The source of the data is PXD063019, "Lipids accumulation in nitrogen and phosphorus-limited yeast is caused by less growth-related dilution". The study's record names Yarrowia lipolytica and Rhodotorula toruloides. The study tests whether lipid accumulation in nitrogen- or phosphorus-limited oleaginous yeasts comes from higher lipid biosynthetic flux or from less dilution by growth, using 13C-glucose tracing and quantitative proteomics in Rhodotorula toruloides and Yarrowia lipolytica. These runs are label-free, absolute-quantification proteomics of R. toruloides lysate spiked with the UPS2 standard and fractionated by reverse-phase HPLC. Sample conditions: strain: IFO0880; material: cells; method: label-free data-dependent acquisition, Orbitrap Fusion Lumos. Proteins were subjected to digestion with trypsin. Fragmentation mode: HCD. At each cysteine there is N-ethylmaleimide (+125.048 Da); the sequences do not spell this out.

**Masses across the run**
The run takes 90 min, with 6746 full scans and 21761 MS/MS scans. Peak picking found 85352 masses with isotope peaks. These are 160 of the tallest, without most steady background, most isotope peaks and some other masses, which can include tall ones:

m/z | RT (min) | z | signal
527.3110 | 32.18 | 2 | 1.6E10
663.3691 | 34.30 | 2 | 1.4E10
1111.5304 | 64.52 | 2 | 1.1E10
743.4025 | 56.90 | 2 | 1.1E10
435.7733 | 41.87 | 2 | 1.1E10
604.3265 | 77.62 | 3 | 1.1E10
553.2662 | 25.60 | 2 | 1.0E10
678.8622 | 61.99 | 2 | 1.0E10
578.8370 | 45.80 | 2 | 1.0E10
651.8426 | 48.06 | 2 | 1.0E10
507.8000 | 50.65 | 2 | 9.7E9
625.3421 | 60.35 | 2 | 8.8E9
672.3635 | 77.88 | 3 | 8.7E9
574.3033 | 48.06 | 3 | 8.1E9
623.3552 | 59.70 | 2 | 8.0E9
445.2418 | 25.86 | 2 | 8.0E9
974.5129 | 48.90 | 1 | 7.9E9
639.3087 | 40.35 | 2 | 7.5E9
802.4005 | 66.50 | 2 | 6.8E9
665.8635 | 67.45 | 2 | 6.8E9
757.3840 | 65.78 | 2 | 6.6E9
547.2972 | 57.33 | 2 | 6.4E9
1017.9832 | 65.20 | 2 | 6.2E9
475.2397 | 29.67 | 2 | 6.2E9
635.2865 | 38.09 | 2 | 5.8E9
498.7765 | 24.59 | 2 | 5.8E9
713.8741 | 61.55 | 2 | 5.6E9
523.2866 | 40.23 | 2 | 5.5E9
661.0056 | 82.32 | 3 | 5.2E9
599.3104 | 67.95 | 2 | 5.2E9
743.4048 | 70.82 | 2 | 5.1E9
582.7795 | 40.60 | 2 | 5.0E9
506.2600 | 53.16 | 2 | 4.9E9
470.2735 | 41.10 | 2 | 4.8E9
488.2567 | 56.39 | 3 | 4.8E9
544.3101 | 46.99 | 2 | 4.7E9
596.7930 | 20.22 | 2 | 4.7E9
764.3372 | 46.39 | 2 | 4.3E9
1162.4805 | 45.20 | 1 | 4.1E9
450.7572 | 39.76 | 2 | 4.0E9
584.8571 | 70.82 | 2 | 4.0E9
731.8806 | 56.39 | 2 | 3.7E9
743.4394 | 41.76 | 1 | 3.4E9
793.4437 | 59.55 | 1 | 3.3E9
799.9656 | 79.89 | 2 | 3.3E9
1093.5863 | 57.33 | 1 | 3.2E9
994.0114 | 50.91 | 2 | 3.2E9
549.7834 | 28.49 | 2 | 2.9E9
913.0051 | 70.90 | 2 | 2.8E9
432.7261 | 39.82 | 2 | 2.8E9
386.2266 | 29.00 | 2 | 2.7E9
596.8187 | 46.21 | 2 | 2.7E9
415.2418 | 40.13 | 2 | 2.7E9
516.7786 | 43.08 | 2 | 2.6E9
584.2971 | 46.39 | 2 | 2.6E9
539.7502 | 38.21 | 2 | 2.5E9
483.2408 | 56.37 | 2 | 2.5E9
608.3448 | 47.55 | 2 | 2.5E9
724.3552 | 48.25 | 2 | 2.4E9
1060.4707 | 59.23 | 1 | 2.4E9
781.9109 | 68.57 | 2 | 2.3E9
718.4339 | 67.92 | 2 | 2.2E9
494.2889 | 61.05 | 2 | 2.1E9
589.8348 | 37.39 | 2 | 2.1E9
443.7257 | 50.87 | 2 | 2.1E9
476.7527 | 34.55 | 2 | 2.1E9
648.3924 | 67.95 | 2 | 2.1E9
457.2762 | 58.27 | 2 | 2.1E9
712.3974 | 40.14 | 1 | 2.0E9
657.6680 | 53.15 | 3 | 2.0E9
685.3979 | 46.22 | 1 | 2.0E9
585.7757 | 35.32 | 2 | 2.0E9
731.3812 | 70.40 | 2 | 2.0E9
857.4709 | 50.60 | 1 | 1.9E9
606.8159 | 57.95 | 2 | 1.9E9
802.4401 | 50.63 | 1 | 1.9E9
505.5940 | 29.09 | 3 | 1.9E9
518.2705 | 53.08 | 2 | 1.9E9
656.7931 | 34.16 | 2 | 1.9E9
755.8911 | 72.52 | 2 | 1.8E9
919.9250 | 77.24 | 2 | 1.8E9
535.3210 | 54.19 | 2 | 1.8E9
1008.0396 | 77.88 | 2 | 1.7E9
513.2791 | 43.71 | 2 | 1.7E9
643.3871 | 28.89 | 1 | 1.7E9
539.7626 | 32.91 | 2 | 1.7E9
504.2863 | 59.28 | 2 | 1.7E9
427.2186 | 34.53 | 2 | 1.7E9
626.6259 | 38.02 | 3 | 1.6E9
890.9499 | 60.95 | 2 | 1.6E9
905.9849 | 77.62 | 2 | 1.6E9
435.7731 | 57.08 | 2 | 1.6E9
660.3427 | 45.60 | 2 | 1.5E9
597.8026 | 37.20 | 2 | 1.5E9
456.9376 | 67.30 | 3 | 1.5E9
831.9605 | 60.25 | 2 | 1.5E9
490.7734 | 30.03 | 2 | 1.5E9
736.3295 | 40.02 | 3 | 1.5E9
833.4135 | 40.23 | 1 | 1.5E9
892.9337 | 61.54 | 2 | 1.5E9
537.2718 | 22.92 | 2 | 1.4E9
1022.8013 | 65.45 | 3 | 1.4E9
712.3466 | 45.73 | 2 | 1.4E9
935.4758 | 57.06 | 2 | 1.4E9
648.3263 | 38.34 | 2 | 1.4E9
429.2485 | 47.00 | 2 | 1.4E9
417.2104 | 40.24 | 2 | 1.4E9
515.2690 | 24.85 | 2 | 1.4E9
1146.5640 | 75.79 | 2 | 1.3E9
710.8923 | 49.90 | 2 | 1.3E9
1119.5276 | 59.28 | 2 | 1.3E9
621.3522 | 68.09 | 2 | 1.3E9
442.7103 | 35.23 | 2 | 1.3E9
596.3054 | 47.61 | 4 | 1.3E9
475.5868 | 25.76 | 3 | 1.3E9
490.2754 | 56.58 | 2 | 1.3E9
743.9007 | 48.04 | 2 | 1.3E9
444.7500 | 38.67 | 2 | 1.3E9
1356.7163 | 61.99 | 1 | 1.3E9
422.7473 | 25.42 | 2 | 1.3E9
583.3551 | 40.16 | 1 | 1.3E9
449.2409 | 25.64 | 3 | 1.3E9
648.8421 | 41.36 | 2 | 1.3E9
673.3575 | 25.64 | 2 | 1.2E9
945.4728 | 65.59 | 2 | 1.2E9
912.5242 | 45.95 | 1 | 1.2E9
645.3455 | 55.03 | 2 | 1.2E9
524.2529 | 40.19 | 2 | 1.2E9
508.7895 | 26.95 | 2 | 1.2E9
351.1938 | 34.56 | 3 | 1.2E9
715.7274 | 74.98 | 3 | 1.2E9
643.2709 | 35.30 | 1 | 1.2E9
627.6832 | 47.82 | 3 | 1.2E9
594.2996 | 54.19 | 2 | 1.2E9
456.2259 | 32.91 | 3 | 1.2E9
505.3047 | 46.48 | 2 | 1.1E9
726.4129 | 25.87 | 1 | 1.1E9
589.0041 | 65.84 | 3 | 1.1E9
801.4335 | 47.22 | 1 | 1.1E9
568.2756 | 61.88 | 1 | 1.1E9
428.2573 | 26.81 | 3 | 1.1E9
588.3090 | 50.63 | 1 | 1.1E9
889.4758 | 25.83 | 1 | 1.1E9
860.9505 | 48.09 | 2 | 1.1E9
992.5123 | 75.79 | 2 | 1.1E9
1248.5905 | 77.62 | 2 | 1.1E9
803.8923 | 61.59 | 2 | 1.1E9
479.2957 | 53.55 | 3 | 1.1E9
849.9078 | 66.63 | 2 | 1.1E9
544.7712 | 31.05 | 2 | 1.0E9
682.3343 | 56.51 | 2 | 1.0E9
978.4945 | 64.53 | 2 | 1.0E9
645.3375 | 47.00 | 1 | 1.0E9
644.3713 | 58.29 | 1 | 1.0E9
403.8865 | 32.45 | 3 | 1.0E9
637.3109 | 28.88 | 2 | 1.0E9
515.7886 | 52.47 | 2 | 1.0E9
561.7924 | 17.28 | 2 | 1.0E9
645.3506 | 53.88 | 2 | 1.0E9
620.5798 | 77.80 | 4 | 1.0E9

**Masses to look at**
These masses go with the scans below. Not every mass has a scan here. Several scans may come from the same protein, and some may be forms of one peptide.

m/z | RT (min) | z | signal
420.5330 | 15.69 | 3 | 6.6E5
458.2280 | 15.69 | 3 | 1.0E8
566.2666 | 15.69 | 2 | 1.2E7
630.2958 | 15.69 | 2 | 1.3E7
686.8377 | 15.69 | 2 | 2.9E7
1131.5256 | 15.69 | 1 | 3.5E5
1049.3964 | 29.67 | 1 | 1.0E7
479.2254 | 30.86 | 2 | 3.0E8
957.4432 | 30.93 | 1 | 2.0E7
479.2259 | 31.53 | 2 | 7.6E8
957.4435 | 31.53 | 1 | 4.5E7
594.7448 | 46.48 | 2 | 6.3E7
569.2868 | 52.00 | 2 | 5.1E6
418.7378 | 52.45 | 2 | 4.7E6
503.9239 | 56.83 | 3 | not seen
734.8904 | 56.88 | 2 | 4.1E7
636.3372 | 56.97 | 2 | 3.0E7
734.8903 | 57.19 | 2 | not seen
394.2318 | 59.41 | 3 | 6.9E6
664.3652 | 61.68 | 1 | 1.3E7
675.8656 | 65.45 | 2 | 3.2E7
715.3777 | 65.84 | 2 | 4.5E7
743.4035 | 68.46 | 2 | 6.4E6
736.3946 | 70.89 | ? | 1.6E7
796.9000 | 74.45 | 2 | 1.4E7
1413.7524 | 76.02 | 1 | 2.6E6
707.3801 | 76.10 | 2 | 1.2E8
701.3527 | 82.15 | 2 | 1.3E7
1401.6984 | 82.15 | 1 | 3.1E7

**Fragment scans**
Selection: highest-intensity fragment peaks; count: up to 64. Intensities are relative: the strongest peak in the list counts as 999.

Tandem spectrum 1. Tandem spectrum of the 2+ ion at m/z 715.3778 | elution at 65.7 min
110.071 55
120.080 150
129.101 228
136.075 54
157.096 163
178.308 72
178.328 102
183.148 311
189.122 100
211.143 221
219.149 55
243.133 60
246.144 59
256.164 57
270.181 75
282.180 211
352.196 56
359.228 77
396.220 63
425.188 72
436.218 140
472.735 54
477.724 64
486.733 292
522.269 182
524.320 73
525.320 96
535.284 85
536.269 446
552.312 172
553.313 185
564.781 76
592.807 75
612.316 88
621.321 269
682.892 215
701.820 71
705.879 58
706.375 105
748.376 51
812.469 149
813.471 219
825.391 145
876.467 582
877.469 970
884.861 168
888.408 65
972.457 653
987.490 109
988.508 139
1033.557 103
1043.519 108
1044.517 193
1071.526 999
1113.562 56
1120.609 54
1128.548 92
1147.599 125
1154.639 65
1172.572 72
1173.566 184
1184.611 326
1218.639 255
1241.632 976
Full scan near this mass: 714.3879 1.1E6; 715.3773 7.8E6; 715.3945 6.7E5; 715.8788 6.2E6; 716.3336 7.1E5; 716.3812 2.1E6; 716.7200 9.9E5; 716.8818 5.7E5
Possible identities:
1. TLHPM(ox)TQFVIGVA (confidence 95%)
Ion assignments: y2 +VA 189.122 | y3 +G 246.144 | y4 +I 359.228 | b3 +TLH 352.196 | b7 825.391 | b8 +F 972.457 | b8^2 486.733 | b9 +V 1071.526 | b9^2 536.269 | b10 +I 1184.611 | b10^2 592.807 | b11 +G 1241.632 | b11^2 621.321 | b8-18^2 477.724 | b10-64 1120.609 | b11-18^2 612.316 | parent-18^2 706.375 | GV-28 internal 129.101 | GV internal 157.096 | VIG internal 270.181 | imm H 110.071 | imm F 120.080

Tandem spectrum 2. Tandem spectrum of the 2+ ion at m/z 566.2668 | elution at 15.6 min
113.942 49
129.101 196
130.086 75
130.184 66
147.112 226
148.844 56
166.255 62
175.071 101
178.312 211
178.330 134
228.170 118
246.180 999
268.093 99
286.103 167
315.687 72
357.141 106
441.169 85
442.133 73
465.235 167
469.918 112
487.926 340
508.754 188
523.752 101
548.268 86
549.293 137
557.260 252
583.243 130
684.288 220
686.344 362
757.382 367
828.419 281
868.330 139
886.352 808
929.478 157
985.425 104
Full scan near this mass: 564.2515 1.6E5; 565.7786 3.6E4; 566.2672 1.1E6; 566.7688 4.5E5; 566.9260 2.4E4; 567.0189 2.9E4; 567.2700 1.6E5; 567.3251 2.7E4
Possible identities:
1. DSTAAHTSDVK (confidence 99%)
Ion assignments: y1 +K 147.112 | y2 +V 246.180 | y5 +TSD 549.293 | y6 +H 686.344 | y7 +A 757.382 | y8 +A 828.419 | y9 +T 929.478 | y9^2 465.235 | y10^2 +S 508.754 | b6 583.243 | b7 +T 684.288 | b9 +SD 886.352 | b10 +V 985.425 | y1-18 129.101 | y1-17 130.086 | y2-18 228.170 | b3-18 286.103 | b4-18 357.141 | b9-18 868.330 | a2 175.071 | parent-18^2 557.260 | HTSD internal 441.169

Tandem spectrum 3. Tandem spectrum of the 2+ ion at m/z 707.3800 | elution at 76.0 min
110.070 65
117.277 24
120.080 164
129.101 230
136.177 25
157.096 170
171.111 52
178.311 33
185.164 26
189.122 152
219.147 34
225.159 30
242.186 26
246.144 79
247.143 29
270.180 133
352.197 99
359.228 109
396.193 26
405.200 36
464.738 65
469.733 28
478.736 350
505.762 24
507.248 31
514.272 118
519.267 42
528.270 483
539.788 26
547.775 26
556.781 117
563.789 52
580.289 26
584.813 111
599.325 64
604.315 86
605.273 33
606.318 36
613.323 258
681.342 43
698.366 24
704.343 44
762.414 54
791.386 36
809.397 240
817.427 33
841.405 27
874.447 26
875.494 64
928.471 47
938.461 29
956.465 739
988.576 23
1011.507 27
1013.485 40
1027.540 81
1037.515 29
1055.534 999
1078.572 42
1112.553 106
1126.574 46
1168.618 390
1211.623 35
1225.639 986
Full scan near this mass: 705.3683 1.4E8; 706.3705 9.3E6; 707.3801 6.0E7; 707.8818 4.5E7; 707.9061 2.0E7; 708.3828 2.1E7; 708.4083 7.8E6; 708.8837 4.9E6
Compared with scan 1, this peptide measures about 16.00 Da lighter. The peaks in common include that scan's b3, y2, y3 and y4. Moved by the same mass, divided by the ion's charge: scan 1's b7 to 809.397, b8 to 956.465, b8^2 to 478.736, b9 to 1055.534, b9^2 to 528.270.
Possible identities:
1. TLHPMTQFVIGVA (confidence 99%)
Ion assignments: y2 +VA 189.122 | y3 +G 246.144 | y4 +I 359.228 | b3 +TLH 352.197 | b5 +PM 580.289 | b6 +T 681.342 | b7 +Q 809.397 | b7^2 405.200 | b8 +F 956.465 | b8^2 478.736 | b9 +V 1055.534 | b9^2 528.270 | b10 +I 1168.618 | b10^2 584.813 | b11 +G 1225.639 | b11^2 613.323 | y2-18 171.111 | b7-18 791.386 | b7-18^2 396.193 | b8-18 938.461 | b8-18^2 469.733 | b9-18 1037.515 | b9-18^2 519.267 | b11-18^2 604.315 | a8 928.471 | a9 1027.540 | GV-28 internal 129.101 | GV internal 157.096 | FV-28 internal 219.147 | FV internal 247.143 | VIG internal 270.180 | PMTQF internal 605.273 | PMTQFV internal 704.343 | imm H 110.070 | imm F 120.080

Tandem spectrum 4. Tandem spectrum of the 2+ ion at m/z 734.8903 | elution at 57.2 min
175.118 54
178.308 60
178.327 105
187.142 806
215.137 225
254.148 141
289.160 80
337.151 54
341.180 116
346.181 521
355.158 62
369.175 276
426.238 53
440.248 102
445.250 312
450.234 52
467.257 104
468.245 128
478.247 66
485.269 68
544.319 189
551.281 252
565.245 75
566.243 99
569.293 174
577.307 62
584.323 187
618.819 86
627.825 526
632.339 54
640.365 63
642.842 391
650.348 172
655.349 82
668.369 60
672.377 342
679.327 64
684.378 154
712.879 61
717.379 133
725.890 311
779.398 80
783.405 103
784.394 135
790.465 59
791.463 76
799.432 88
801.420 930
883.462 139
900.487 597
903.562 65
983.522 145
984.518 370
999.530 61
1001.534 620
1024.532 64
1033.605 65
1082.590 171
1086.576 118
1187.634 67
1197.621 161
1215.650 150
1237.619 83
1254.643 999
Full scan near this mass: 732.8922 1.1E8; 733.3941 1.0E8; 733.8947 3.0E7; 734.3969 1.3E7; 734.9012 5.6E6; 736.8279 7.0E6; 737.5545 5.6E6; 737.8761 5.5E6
Possible identities:
1. TLGN(-nh3)VTVEQVVGGGR (confidence 75%)
2. anything else (confidence 25%)
Ion assignments: y1 +R 175.118 | y3 +GG 289.160 | y4 +G 346.181 | y5 +V 445.250 | y6 +V 544.319 | y7 +Q 672.377 | y8 +E 801.420 | y9 +V 900.487 | y10 +T 1001.534 | y12 +N(-nh3)V 1197.621 | y13 +G 1254.643 | y13^2 627.825 | b2 +TL 215.137 | b4 +GN(-nh3) 369.175 | b5 +V 468.245 | b6 +T 569.293 | b10 1024.532 | y7-17 655.349 | y8-18 783.405 | y8-17 784.394 | y9-17 883.462 | y10-18 983.522 | y10-17 984.518 | y11-18 1082.590 | y13-18^2 618.819 | b3-18 254.148 | b5-18 450.234 | b6-18 551.281 | b7-18 650.348 | b8-18 779.398 | a2 187.142 | a4 341.180 | a5 440.248 | parent-18^2 725.890 | GN(-nh3)VT internal 355.158

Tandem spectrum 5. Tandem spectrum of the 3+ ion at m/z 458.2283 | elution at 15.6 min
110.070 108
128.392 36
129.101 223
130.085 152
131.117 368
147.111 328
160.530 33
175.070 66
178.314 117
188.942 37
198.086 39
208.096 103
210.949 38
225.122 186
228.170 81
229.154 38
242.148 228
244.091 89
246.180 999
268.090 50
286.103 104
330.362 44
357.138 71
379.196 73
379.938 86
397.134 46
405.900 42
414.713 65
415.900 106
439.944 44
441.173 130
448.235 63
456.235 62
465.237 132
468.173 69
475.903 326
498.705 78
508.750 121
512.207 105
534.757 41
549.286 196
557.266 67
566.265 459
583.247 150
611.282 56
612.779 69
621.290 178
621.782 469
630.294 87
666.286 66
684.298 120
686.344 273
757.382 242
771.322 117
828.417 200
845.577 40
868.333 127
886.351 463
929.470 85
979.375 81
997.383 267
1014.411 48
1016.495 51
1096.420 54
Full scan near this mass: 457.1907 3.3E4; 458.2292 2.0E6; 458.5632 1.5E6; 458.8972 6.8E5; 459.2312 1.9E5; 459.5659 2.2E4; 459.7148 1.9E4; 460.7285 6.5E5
Relative to scan 2, the neutral mass is about 241.14 Da heavier. The two peak together, so the shorter may have broken off the longer in the ion source. The peaks in common include scan 2's y2, y5, y6, y7, y8, y9, y9^2 and y10^2.
Possible identities:
1. LQDSTAAHTSDVK (confidence 99%)
Ion assignments: y1 +K 147.111 | y2 +V 246.180 | y4 +SD 448.235 | y5 +T 549.286 | y6 +H 686.344 | y7 +A 757.382 | y7^2 379.196 | y8 +A 828.417 | y8^2 414.713 | y9 +T 929.470 | y9^2 465.237 | y10 +S 1016.495 | y10^2 508.750 | y11^2 +D 566.265 | y12^2 +Q 630.294 | b2 +LQ 242.148 | y1-18 129.101 | y1-17 130.085 | y2-18 228.170 | y2-17 229.154 | y9-18^2 456.235 | y11-18^2 557.266 | y12-18^2 621.290 | y12-17^2 621.782 | b2-17 225.122 | QD internal 244.091 | HTSD internal 441.173 | imm H 110.070

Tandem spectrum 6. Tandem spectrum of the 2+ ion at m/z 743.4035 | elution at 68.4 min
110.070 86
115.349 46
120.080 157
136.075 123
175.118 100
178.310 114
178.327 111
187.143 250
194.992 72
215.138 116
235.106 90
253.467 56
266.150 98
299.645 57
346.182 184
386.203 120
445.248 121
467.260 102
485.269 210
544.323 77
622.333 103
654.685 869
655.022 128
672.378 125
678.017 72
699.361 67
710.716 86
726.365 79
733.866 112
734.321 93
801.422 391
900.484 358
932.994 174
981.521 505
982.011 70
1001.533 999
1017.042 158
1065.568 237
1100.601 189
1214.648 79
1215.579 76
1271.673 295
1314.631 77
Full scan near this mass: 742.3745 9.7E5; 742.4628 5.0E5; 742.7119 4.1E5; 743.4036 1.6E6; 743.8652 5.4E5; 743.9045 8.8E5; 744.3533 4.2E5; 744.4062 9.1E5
Possible identities:
1. TLGNVTVEQVVGGGR (confidence 99%)
Ion assignments: y1 +R 175.118 | y4 +GGG 346.182 | y5 +V 445.248 | y6 +V 544.323 | y7 +Q 672.378 | y8 +E 801.422 | y9 +V 900.484 | y10 +T 1001.533 | y11 +V 1100.601 | y12 +N 1214.648 | y13 +G 1271.673 | b2 +TL 215.138 | b4 +GN 386.203 | b5 +V 485.269 | b5-18 467.260 | a2 187.143

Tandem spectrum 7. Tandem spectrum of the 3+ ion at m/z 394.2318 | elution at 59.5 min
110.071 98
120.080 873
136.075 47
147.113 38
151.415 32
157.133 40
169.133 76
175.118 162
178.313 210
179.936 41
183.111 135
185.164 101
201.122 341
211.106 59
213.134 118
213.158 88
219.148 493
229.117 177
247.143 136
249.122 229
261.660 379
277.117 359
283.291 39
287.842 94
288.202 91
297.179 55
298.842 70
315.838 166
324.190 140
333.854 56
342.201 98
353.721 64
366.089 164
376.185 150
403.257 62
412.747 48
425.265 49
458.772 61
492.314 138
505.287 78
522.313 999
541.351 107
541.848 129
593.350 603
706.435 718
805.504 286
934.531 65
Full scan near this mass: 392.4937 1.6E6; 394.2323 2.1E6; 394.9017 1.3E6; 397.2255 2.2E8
Possible identities:
1. VFEVLAPHLR (confidence 99%)
Ion assignments: y1 +R 175.118 | y2 +L 288.202 | y3 +H 425.265 | y3^2 213.134 | y4 +P 522.313 | y4^2 261.660 | y5 +A 593.350 | y5^2 297.179 | y6 +L 706.435 | y6^2 353.721 | y7 +V 805.504 | y7^2 403.257 | b2 +VF 247.143 | b3 +E 376.185 | y4-17 505.287 | y8-18^2 458.772 | a2 219.148 | VL-28 internal 185.164 | EV-28 internal 201.122 | EV-18 internal 211.106 | VL internal 213.158 | EV internal 229.117 | FE-28 internal 249.122 | FE internal 277.117 | EVL-18 internal 324.190 | EVL internal 342.201 | imm H 110.071 | imm F 120.080

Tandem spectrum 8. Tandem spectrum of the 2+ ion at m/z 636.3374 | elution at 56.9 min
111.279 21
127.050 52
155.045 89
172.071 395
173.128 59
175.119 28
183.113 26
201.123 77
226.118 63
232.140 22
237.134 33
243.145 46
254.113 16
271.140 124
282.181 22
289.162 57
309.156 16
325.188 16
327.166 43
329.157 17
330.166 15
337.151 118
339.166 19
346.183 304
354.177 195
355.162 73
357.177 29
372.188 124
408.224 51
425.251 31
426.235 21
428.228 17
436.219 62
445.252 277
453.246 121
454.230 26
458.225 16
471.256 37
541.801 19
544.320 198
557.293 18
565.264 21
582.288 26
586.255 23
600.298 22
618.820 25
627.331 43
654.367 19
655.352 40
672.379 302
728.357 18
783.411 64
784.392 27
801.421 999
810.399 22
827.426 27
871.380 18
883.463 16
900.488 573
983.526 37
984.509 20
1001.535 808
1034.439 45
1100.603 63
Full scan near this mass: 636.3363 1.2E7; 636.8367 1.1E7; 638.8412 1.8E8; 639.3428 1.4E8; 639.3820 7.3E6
Relative to scan 6, the neutral mass is about 214.13 Da lighter. Shared peaks include scan 6's y4, y5, y6, y7, y8, y9, y10 and y11. Shifted by that mass: that scan's b4 to 172.071 (b2 here), b5 to 271.140 (b3 here).
Possible identities:
1. GNVTVEQVVGGGR (confidence 99%)
Ion assignments: y1 +R 175.119 | y2 +G 232.140 | y3 +G 289.162 | y4 +G 346.183 | y5 +V 445.252 | y6 +V 544.320 | y7 +Q 672.379 | y8 +E 801.421 | y9 +V 900.488 | y10 +T 1001.535 | y11 +V 1100.603 | b2 +GN 172.071 | b3 +V 271.140 | b4 +T 372.188 | b5 +V 471.256 | b6 +E 600.298 | b7 +Q 728.357 | b8 +V 827.426 | y4-17 329.157 | y5-17 428.228 | y7-17 655.352 | y8-18 783.411 | y8-17 784.392 | y9-17 883.463 | y10-17 984.509 | y11-18^2 541.801 | b2-17 155.045 | b3-17 254.113 | b4-18 354.177 | b4-17 355.162 | b5-18 453.246 | b5-17 454.230 | b6-18 582.288 | b8-17 810.399 | a3 243.145 | parent-18^2 627.331 | VT-28 internal 173.128 | VT-18 internal 183.113 | VT internal 201.123 | TVE internal 330.166 | VEQ-18 internal 339.166 | VEQ internal 357.177 | TVEQ internal 458.225

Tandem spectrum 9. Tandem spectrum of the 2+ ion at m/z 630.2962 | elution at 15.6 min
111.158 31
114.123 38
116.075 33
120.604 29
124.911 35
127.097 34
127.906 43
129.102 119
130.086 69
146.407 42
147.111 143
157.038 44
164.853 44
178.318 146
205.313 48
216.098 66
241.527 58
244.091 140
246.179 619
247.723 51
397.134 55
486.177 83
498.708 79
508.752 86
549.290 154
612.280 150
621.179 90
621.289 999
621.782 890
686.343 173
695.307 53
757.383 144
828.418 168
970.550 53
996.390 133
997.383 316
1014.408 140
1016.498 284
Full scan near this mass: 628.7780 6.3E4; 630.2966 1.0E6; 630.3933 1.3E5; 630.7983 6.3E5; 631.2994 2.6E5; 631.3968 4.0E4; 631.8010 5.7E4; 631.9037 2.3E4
Against scan 5, this peptide measures about 113.09 Da lighter. The two peak together, so the shorter may have broken off the longer in the ion source. The peaks in common include that scan's y1, y2, y5, y6, y7, y8, y10 and y10^2.
Possible identities:
1. QDSTAAHTSDVK (confidence 99%)
Ion assignments: y1 +K 147.111 | y2 +V 246.179 | y5 +TSD 549.290 | y6 +H 686.343 | y7 +A 757.383 | y8 +A 828.418 | y10 +ST 1016.498 | y10^2 508.752 | b2 +QD 244.091 | b10 1014.408 | y1-18 129.102 | y1-17 130.086 | b5-17 486.177 | b10-18 996.390 | b10-17 997.383 | b10-18^2 498.708 | a2 216.098 | parent-18^2 621.289 | parent-17^2 621.782

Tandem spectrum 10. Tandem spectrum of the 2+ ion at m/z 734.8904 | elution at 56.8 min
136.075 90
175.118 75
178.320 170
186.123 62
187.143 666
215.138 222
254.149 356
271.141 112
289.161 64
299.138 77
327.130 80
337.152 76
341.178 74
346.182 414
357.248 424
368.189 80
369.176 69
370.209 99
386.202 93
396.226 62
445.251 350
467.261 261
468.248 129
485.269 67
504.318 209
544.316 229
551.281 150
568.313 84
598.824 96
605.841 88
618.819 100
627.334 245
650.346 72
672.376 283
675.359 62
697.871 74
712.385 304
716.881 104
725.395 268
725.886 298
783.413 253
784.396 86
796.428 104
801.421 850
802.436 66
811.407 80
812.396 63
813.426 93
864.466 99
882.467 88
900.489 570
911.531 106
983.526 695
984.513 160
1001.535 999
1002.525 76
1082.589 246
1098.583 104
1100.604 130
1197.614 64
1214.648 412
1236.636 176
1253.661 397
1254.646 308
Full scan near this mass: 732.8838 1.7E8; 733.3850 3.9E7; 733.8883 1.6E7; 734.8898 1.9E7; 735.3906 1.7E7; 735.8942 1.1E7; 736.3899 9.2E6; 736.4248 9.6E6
Relative to scan 6, this peptide measures about 17.03 Da lighter. The peaks in common include scan 6's y4, y5, y6, y7, y8, y9, y10 and y11. Shifted by that mass: that scan's b4 to 369.176, b5 to 468.248, y12 to 1197.614, y13 to 1254.646.
Possible identities:
1. TLGN(-nh3)VTVEQVVGGGR (confidence 75%)
2. anything else (confidence 25%)
Ion assignments: y1 +R 175.118 | y3 +GG 289.161 | y4 +G 346.182 | y5 +V 445.251 | y6 +V 544.316 | y7 +Q 672.376 | y8 +E 801.421 | y9 +V 900.489 | y10 +T 1001.535 | y11 +V 1100.604 | y12 +N(-nh3) 1197.614 | y13 +G 1254.646 | b2 +TL 215.138 | b4 +GN(-nh3) 369.176 | b5 +V 468.248 | y8-18 783.413 | y8-17 784.396 | y9-18 882.467 | y10-18 983.526 | y10-17 984.513 | y11-18 1082.589 | y13-18 1236.636 | y13-18^2 618.819 | y14-18^2 675.359 | b3-18 254.149 | b6-18 551.281 | b7-18 650.346 | a2 187.143 | a4 341.178 | parent-18^2 725.886 | VGGG internal 271.141

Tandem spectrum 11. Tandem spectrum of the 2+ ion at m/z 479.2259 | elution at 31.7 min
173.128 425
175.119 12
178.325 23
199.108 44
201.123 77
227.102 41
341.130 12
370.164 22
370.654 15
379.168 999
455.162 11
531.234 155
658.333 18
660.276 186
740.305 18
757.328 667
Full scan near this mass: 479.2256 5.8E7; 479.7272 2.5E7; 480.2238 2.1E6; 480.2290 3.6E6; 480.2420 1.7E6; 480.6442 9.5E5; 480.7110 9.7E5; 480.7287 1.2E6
Possible identities:
1. SIPECQR (confidence 98%)
Ion assignments: y1 +R 175.119 | y3 +CQ 531.234 | y4 +E 660.276 | y5 +P 757.328 | y5^2 379.168 | b2 +SI 201.123 | y5-17 740.305 | y5-18^2 370.164 | y5-17^2 370.654 | a2 173.128 | PE-28 internal 199.108 | PE internal 227.102 | PEC internal 455.162

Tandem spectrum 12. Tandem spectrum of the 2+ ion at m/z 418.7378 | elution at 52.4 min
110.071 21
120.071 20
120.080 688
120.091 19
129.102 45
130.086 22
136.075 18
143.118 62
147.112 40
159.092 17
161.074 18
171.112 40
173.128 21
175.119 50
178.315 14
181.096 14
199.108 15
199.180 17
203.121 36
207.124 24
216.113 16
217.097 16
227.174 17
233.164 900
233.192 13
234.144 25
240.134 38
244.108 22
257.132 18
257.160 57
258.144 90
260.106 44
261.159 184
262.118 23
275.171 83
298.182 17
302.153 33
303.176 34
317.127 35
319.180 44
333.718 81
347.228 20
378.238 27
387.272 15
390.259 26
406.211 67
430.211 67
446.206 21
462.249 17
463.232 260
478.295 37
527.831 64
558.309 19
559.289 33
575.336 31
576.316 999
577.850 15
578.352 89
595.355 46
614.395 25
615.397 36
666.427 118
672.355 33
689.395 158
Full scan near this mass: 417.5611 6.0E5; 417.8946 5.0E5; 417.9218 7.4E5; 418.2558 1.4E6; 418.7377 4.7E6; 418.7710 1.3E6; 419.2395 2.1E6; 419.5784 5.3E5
Possible identities:
1. FILGMQK (confidence 99%)
Ion assignments: y1 +K 147.112 | y2 +Q 275.171 | y3 +M 406.211 | y4 +G 463.232 | y5 +L 576.316 | y6 +I 689.395 | b2 +FI 261.159 | y1-18 129.102 | y1-17 130.086 | y2-18 257.160 | y2-17 258.144 | y4-17 446.206 | y5-17 559.289 | b6-18 672.355 | a2 233.164 | LG-28 internal 143.118 | LG internal 171.112 | IL-28 internal 199.180 | IL internal 227.174 | MQ internal 260.106 | LGM internal 302.153 | GMQ internal 317.127 | LGMQ internal 430.211 | imm F 120.080

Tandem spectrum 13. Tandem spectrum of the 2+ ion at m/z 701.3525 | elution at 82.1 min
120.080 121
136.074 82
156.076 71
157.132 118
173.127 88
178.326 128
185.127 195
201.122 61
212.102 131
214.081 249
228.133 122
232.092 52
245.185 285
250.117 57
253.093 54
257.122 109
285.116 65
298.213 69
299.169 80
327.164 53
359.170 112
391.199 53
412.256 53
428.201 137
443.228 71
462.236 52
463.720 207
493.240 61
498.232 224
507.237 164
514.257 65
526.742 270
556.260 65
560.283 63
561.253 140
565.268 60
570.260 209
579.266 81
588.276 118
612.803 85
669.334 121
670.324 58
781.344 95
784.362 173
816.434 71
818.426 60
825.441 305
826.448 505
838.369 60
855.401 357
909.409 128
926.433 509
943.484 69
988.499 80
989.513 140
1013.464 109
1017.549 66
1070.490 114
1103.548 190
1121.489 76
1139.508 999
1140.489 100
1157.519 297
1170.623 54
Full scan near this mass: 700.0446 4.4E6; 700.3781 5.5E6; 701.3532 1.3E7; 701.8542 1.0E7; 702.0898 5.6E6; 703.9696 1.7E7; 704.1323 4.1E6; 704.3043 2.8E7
Possible identities:
1. NPFPNVDAASGSLL (confidence 98%)
Ion assignments: y2 +LL 245.185 | b2 +NP 212.102 | b3 +F 359.170 | b5 +PN 570.260 | b6 +V 669.334 | b7 +D 784.362 | b8 +A 855.401 | b9 +A 926.433 | b10 +S 1013.464 | b11 +G 1070.490 | b12 +S 1157.519 | b8-17 838.369 | b9-17 909.409 | b12-18 1139.508 | b12-17 1140.489 | SL-28 internal 173.127 | SL internal 201.122 | SGS-18 internal 214.081 | SGS internal 232.092 | imm F 120.080

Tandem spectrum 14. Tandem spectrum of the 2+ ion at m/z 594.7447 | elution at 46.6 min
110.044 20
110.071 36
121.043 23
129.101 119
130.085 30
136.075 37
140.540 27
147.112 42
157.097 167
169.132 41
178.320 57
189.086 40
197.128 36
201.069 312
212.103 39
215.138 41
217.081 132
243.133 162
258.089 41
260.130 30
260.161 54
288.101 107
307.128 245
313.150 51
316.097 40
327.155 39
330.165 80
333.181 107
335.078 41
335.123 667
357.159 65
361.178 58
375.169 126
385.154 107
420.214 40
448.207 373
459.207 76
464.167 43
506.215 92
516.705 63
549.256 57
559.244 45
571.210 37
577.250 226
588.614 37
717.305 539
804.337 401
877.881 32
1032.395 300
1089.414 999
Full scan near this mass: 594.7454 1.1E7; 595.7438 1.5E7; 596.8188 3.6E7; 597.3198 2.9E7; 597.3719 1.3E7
Possible identities:
1. VGCSPNMCK (confidence 99%)
Ion assignments: y1 +K 147.112 | y2 +C 375.169 | y3 +M 506.215 | y5 +PN 717.305 | y6 +S 804.337 | y7 +C 1032.395 | y7^2 516.705 | y8 +G 1089.414 | b2 +VG 157.097 | b3 +C 385.154 | y1-17 130.085 | a2 129.101 | a3 357.159 | PN internal 212.103 | CS-28 internal 288.101 | CS internal 316.097

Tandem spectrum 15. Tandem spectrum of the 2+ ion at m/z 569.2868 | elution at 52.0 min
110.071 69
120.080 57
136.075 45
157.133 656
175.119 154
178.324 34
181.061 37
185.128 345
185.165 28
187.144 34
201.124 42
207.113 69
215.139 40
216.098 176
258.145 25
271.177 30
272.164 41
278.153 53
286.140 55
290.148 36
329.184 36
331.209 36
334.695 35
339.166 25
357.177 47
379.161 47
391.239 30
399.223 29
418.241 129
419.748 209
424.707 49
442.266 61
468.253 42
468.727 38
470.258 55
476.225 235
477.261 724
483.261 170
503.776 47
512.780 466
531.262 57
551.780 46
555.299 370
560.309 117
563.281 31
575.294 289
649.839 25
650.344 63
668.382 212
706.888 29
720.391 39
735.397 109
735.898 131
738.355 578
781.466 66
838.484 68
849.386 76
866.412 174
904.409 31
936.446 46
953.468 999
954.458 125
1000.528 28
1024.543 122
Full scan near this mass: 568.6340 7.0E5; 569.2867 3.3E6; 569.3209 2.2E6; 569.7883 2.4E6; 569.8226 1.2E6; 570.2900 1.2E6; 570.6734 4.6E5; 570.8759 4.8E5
Possible identities:
1. ALSQYVWDR (confidence 99%)
Ion assignments: y1 +R 175.119 | y2 +D 290.148 | y3 +W 476.225 | y4 +V 575.294 | y5 +Y 738.355 | y6 +Q 866.412 | b2 +AL 185.128 | b5 +SQY 563.281 | y6-17 849.386 | y6-18^2 424.707 | a2 157.133 | LSQ internal 329.184 | SQY internal 379.161 | imm Y 136.075

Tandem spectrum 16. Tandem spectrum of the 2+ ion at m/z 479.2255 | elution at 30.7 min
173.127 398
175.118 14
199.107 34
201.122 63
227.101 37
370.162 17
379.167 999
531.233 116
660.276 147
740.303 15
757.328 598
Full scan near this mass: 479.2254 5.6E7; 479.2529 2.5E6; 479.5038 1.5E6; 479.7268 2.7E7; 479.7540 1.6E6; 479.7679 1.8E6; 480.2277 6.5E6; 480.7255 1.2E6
Same precursor as scan 11. The peaks in common include that scan's b2, y1, y3, y4, y5 and y5^2.
Possible identities:
1. SIPECQR (confidence 98%)
Ion assignments: y1 +R 175.118 | y3 +CQ 531.233 | y4 +E 660.276 | y5 +P 757.328 | y5^2 379.167 | b2 +SI 201.122 | y5-17 740.303 | y5-18^2 370.162 | a2 173.127 | PE-28 internal 199.107 | PE internal 227.101

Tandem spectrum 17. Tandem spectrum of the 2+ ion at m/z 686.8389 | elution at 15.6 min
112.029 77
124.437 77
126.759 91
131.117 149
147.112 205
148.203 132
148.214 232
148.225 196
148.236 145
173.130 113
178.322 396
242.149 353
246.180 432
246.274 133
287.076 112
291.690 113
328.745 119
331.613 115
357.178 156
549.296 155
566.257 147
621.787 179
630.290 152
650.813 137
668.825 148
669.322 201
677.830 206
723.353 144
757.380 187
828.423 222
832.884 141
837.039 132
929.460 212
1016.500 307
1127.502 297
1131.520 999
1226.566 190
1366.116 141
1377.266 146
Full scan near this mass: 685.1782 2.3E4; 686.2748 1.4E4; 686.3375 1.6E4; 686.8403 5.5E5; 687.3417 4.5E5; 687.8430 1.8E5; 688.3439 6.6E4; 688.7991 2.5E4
Same neutral mass as scan 5, at another charge and at about the same time. Shared peaks include scan 5's y2, y5, y7, y8, y9, y10, y11^2 and y12^2.
Possible identities:
1. LQDSTAAHTSDVK (confidence 99%)
Ion assignments: y1 +K 147.112 | y2 +V 246.180 | y5 +TSD 549.296 | y7 +AH 757.380 | y8 +A 828.423 | y9 +T 929.460 | y10 +S 1016.500 | y11 +D 1131.520 | y11^2 566.257 | y12^2 +Q 630.290 | b2 +LQ 242.149 | b3 +D 357.178 | b11 1127.502 | b12 +V 1226.566 | y12-17^2 621.787 | b7-18 669.322 | parent-18^2 677.830

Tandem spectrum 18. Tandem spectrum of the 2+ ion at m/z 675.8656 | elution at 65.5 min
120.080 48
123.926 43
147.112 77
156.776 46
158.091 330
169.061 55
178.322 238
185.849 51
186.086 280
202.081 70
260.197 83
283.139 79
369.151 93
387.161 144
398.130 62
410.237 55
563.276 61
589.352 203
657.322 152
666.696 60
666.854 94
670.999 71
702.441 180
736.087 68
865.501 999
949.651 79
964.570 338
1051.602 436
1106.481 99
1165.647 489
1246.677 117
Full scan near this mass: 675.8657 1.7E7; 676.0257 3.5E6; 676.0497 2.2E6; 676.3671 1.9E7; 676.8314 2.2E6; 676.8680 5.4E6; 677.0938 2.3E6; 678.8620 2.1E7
Possible identities:
1. NANSVYIDTILK (confidence 99%)
Ion assignments: y1 +K 147.112 | y2 +L 260.197 | y5 +DTI 589.352 | y6 +I 702.441 | y7 +Y 865.501 | y8 +V 964.570 | y9 +S 1051.602 | y10 +N 1165.647 | b2 +NA 186.086 | b4 +NS 387.161 | b2-17 169.061 | b4-18 369.151 | a2 158.091 | parent-18^2 666.854 | NS internal 202.081

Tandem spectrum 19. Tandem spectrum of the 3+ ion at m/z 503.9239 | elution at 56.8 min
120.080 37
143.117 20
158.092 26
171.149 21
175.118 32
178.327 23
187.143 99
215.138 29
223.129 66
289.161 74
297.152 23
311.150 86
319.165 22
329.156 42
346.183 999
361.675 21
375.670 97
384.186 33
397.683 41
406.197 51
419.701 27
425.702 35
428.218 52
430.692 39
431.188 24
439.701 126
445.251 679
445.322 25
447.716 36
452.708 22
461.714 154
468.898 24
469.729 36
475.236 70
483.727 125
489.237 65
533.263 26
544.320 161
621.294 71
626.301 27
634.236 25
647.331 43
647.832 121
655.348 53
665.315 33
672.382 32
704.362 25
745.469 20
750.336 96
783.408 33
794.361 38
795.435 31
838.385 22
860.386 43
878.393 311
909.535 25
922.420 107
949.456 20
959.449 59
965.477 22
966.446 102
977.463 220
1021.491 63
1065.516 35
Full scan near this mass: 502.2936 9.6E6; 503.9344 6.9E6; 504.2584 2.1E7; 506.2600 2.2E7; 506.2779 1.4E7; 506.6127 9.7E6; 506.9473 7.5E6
Relative to scan 6, the neutral mass is about 23.96 Da heavier. Shared peaks include scan 6's b2, y1, y4, y5, y6 and y7.
Possible identities:
1. TLGNVTVEQVVGGGR plus an aluminium ion in place of three protons (+23.958 Da), site not determined (confidence 90%)
Ion assignments: y1 +R 175.118 | y3 +GG 289.161 | y4 +G 346.183 | y5 +V 445.251 | y5^2 223.129 | y6 +V 544.320 | y7 +Q 672.382 | b2 +TL 215.138 | b8 838.385 | b9 +Q 966.446 | b10 +V 1065.516 | y1-17 158.092 | y4-17 329.156 | y7-17 655.348 | a2 187.143

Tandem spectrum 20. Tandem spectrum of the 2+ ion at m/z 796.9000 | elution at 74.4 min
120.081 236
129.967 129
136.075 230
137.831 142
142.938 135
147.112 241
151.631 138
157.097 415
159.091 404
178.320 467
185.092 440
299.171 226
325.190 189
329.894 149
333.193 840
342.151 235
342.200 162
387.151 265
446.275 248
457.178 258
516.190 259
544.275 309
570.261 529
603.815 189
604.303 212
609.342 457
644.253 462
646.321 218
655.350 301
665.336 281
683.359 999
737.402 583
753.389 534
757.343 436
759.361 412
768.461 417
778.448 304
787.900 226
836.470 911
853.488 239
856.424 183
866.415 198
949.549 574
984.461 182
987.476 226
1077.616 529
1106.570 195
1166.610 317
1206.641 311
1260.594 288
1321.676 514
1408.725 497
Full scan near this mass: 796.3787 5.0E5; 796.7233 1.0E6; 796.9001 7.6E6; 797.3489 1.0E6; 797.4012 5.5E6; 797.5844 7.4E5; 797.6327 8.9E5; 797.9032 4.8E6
Possible identities:
1. SPSDEQIVQYIWK (confidence 99%)
Ion assignments: y1 +K 147.112 | y2 +W 333.193 | y3 +I 446.275 | y4 +Y 609.342 | y5 +Q 737.402 | y6 +V 836.470 | y7 +I 949.549 | y8 +Q 1077.616 | y9 +E 1206.641 | y10 +D 1321.676 | y11 +S 1408.725 | y12^2 +P 753.389 | b2 +SP 185.092 | b4 +SD 387.151 | b5 +E 516.190 | b6 +Q 644.253 | b7 +I 757.343 | b9 +VQ 984.461 | b11 +YI 1260.594 | a2 157.097 | parent-18^2 787.900 | imm Y 136.075 | imm W 159.091

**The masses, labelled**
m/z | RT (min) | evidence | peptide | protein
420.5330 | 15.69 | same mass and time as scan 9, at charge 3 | QDSTAAHTSDVK | Pyridoxal phosphate phosphatase PHOSPHO2 (A0A511KBH6)
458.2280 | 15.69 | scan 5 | LQDSTAAHTSDVK | Pyridoxal phosphate phosphatase PHOSPHO2 (A0A511KBH6)
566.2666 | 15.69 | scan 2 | DSTAAHTSDVK | Pyridoxal phosphate phosphatase PHOSPHO2 (A0A511KBH6)
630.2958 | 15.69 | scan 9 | QDSTAAHTSDVK | Pyridoxal phosphate phosphatase PHOSPHO2 (A0A511KBH6)
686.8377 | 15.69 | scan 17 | LQDSTAAHTSDVK | Pyridoxal phosphate phosphatase PHOSPHO2 (A0A511KBH6)
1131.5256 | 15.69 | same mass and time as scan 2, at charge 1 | DSTAAHTSDVK | Pyridoxal phosphate phosphatase PHOSPHO2 (A0A511KBH6)
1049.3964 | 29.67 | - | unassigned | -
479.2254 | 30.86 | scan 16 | SIPECQR | Citrate synthase (A0A061BRH6)
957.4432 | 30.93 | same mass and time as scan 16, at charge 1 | SIPECQR | Citrate synthase (A0A061BRH6)
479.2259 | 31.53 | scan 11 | SIPECQR | Citrate synthase (A0A061BRH6)
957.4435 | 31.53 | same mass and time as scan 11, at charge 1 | SIPECQR | Citrate synthase (A0A061BRH6)
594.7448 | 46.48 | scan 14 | VGCSPNMCK | Pyridoxal phosphate phosphatase PHOSPHO2 (A0A511KBH6)
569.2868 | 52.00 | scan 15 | ALSQYVWDR | Citrate synthase (A0A061BRH6)
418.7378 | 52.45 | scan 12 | FILGMQK | Citrate synthase (A0A061BRH6)
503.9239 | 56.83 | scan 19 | TLGNVTVEQVVGGGR with an aluminium ion in place of three protons (+23.958 Da) (unlocalised) | Citrate synthase (A0A061BRH6)
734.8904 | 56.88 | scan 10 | TLGN(-nh3)VTVEQVVGGGR (uncertain) | Citrate synthase (A0A061BRH6), if the peptide is right
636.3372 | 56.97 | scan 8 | GNVTVEQVVGGGR | Citrate synthase (A0A061BRH6)
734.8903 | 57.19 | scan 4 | TLGN(-nh3)VTVEQVVGGGR (uncertain) | Citrate synthase (A0A061BRH6), if the peptide is right
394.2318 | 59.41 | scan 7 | VFEVLAPHLR | Pyridoxal phosphate phosphatase PHOSPHO2 (A0A511KBH6)
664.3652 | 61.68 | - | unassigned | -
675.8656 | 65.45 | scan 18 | NANSVYIDTILK | Pyridoxal phosphate phosphatase PHOSPHO2 (A0A511KBH6)
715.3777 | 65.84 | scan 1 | TLHPM(ox)TQFVIGVA | Citrate synthase (A0A061BRH6)
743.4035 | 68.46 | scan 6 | TLGNVTVEQVVGGGR | Citrate synthase (A0A061BRH6)
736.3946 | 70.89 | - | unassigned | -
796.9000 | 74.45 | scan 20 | SPSDEQIVQYIWK | Citrate synthase (A0A061BRH6)
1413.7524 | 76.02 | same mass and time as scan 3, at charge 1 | TLHPMTQFVIGVA | Citrate synthase (A0A061BRH6)
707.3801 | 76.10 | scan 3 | TLHPMTQFVIGVA | Citrate synthase (A0A061BRH6)
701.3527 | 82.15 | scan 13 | NPFPNVDAASGSLL | Citrate synthase (A0A061BRH6)
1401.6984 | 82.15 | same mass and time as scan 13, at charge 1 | NPFPNVDAASGSLL | Citrate synthase (A0A061BRH6)

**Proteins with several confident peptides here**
- Scans 1, 3, 6, 8, 11, 12, 13, 15, 16, 19 and 20: 8 peptides of Citrate synthase (RHTO0S_29e00408g, A0A061BRH6). These scans cover residues 50-64, 88-94, 152-164, 304-310, 315-327, 391-404 and 427-435 of its 457 residues. Scans 4 and 10 may belong here too.
- Scans 2, 5, 7, 9, 14, 17 and 18: 6 peptides of Pyridoxal phosphate phosphatase PHOSPHO2 (Rt10032_c04g1740, A0A511KBH6). These scans cover residues 52-61, 129-140, 181-189 and 243-255 of its 275 residues.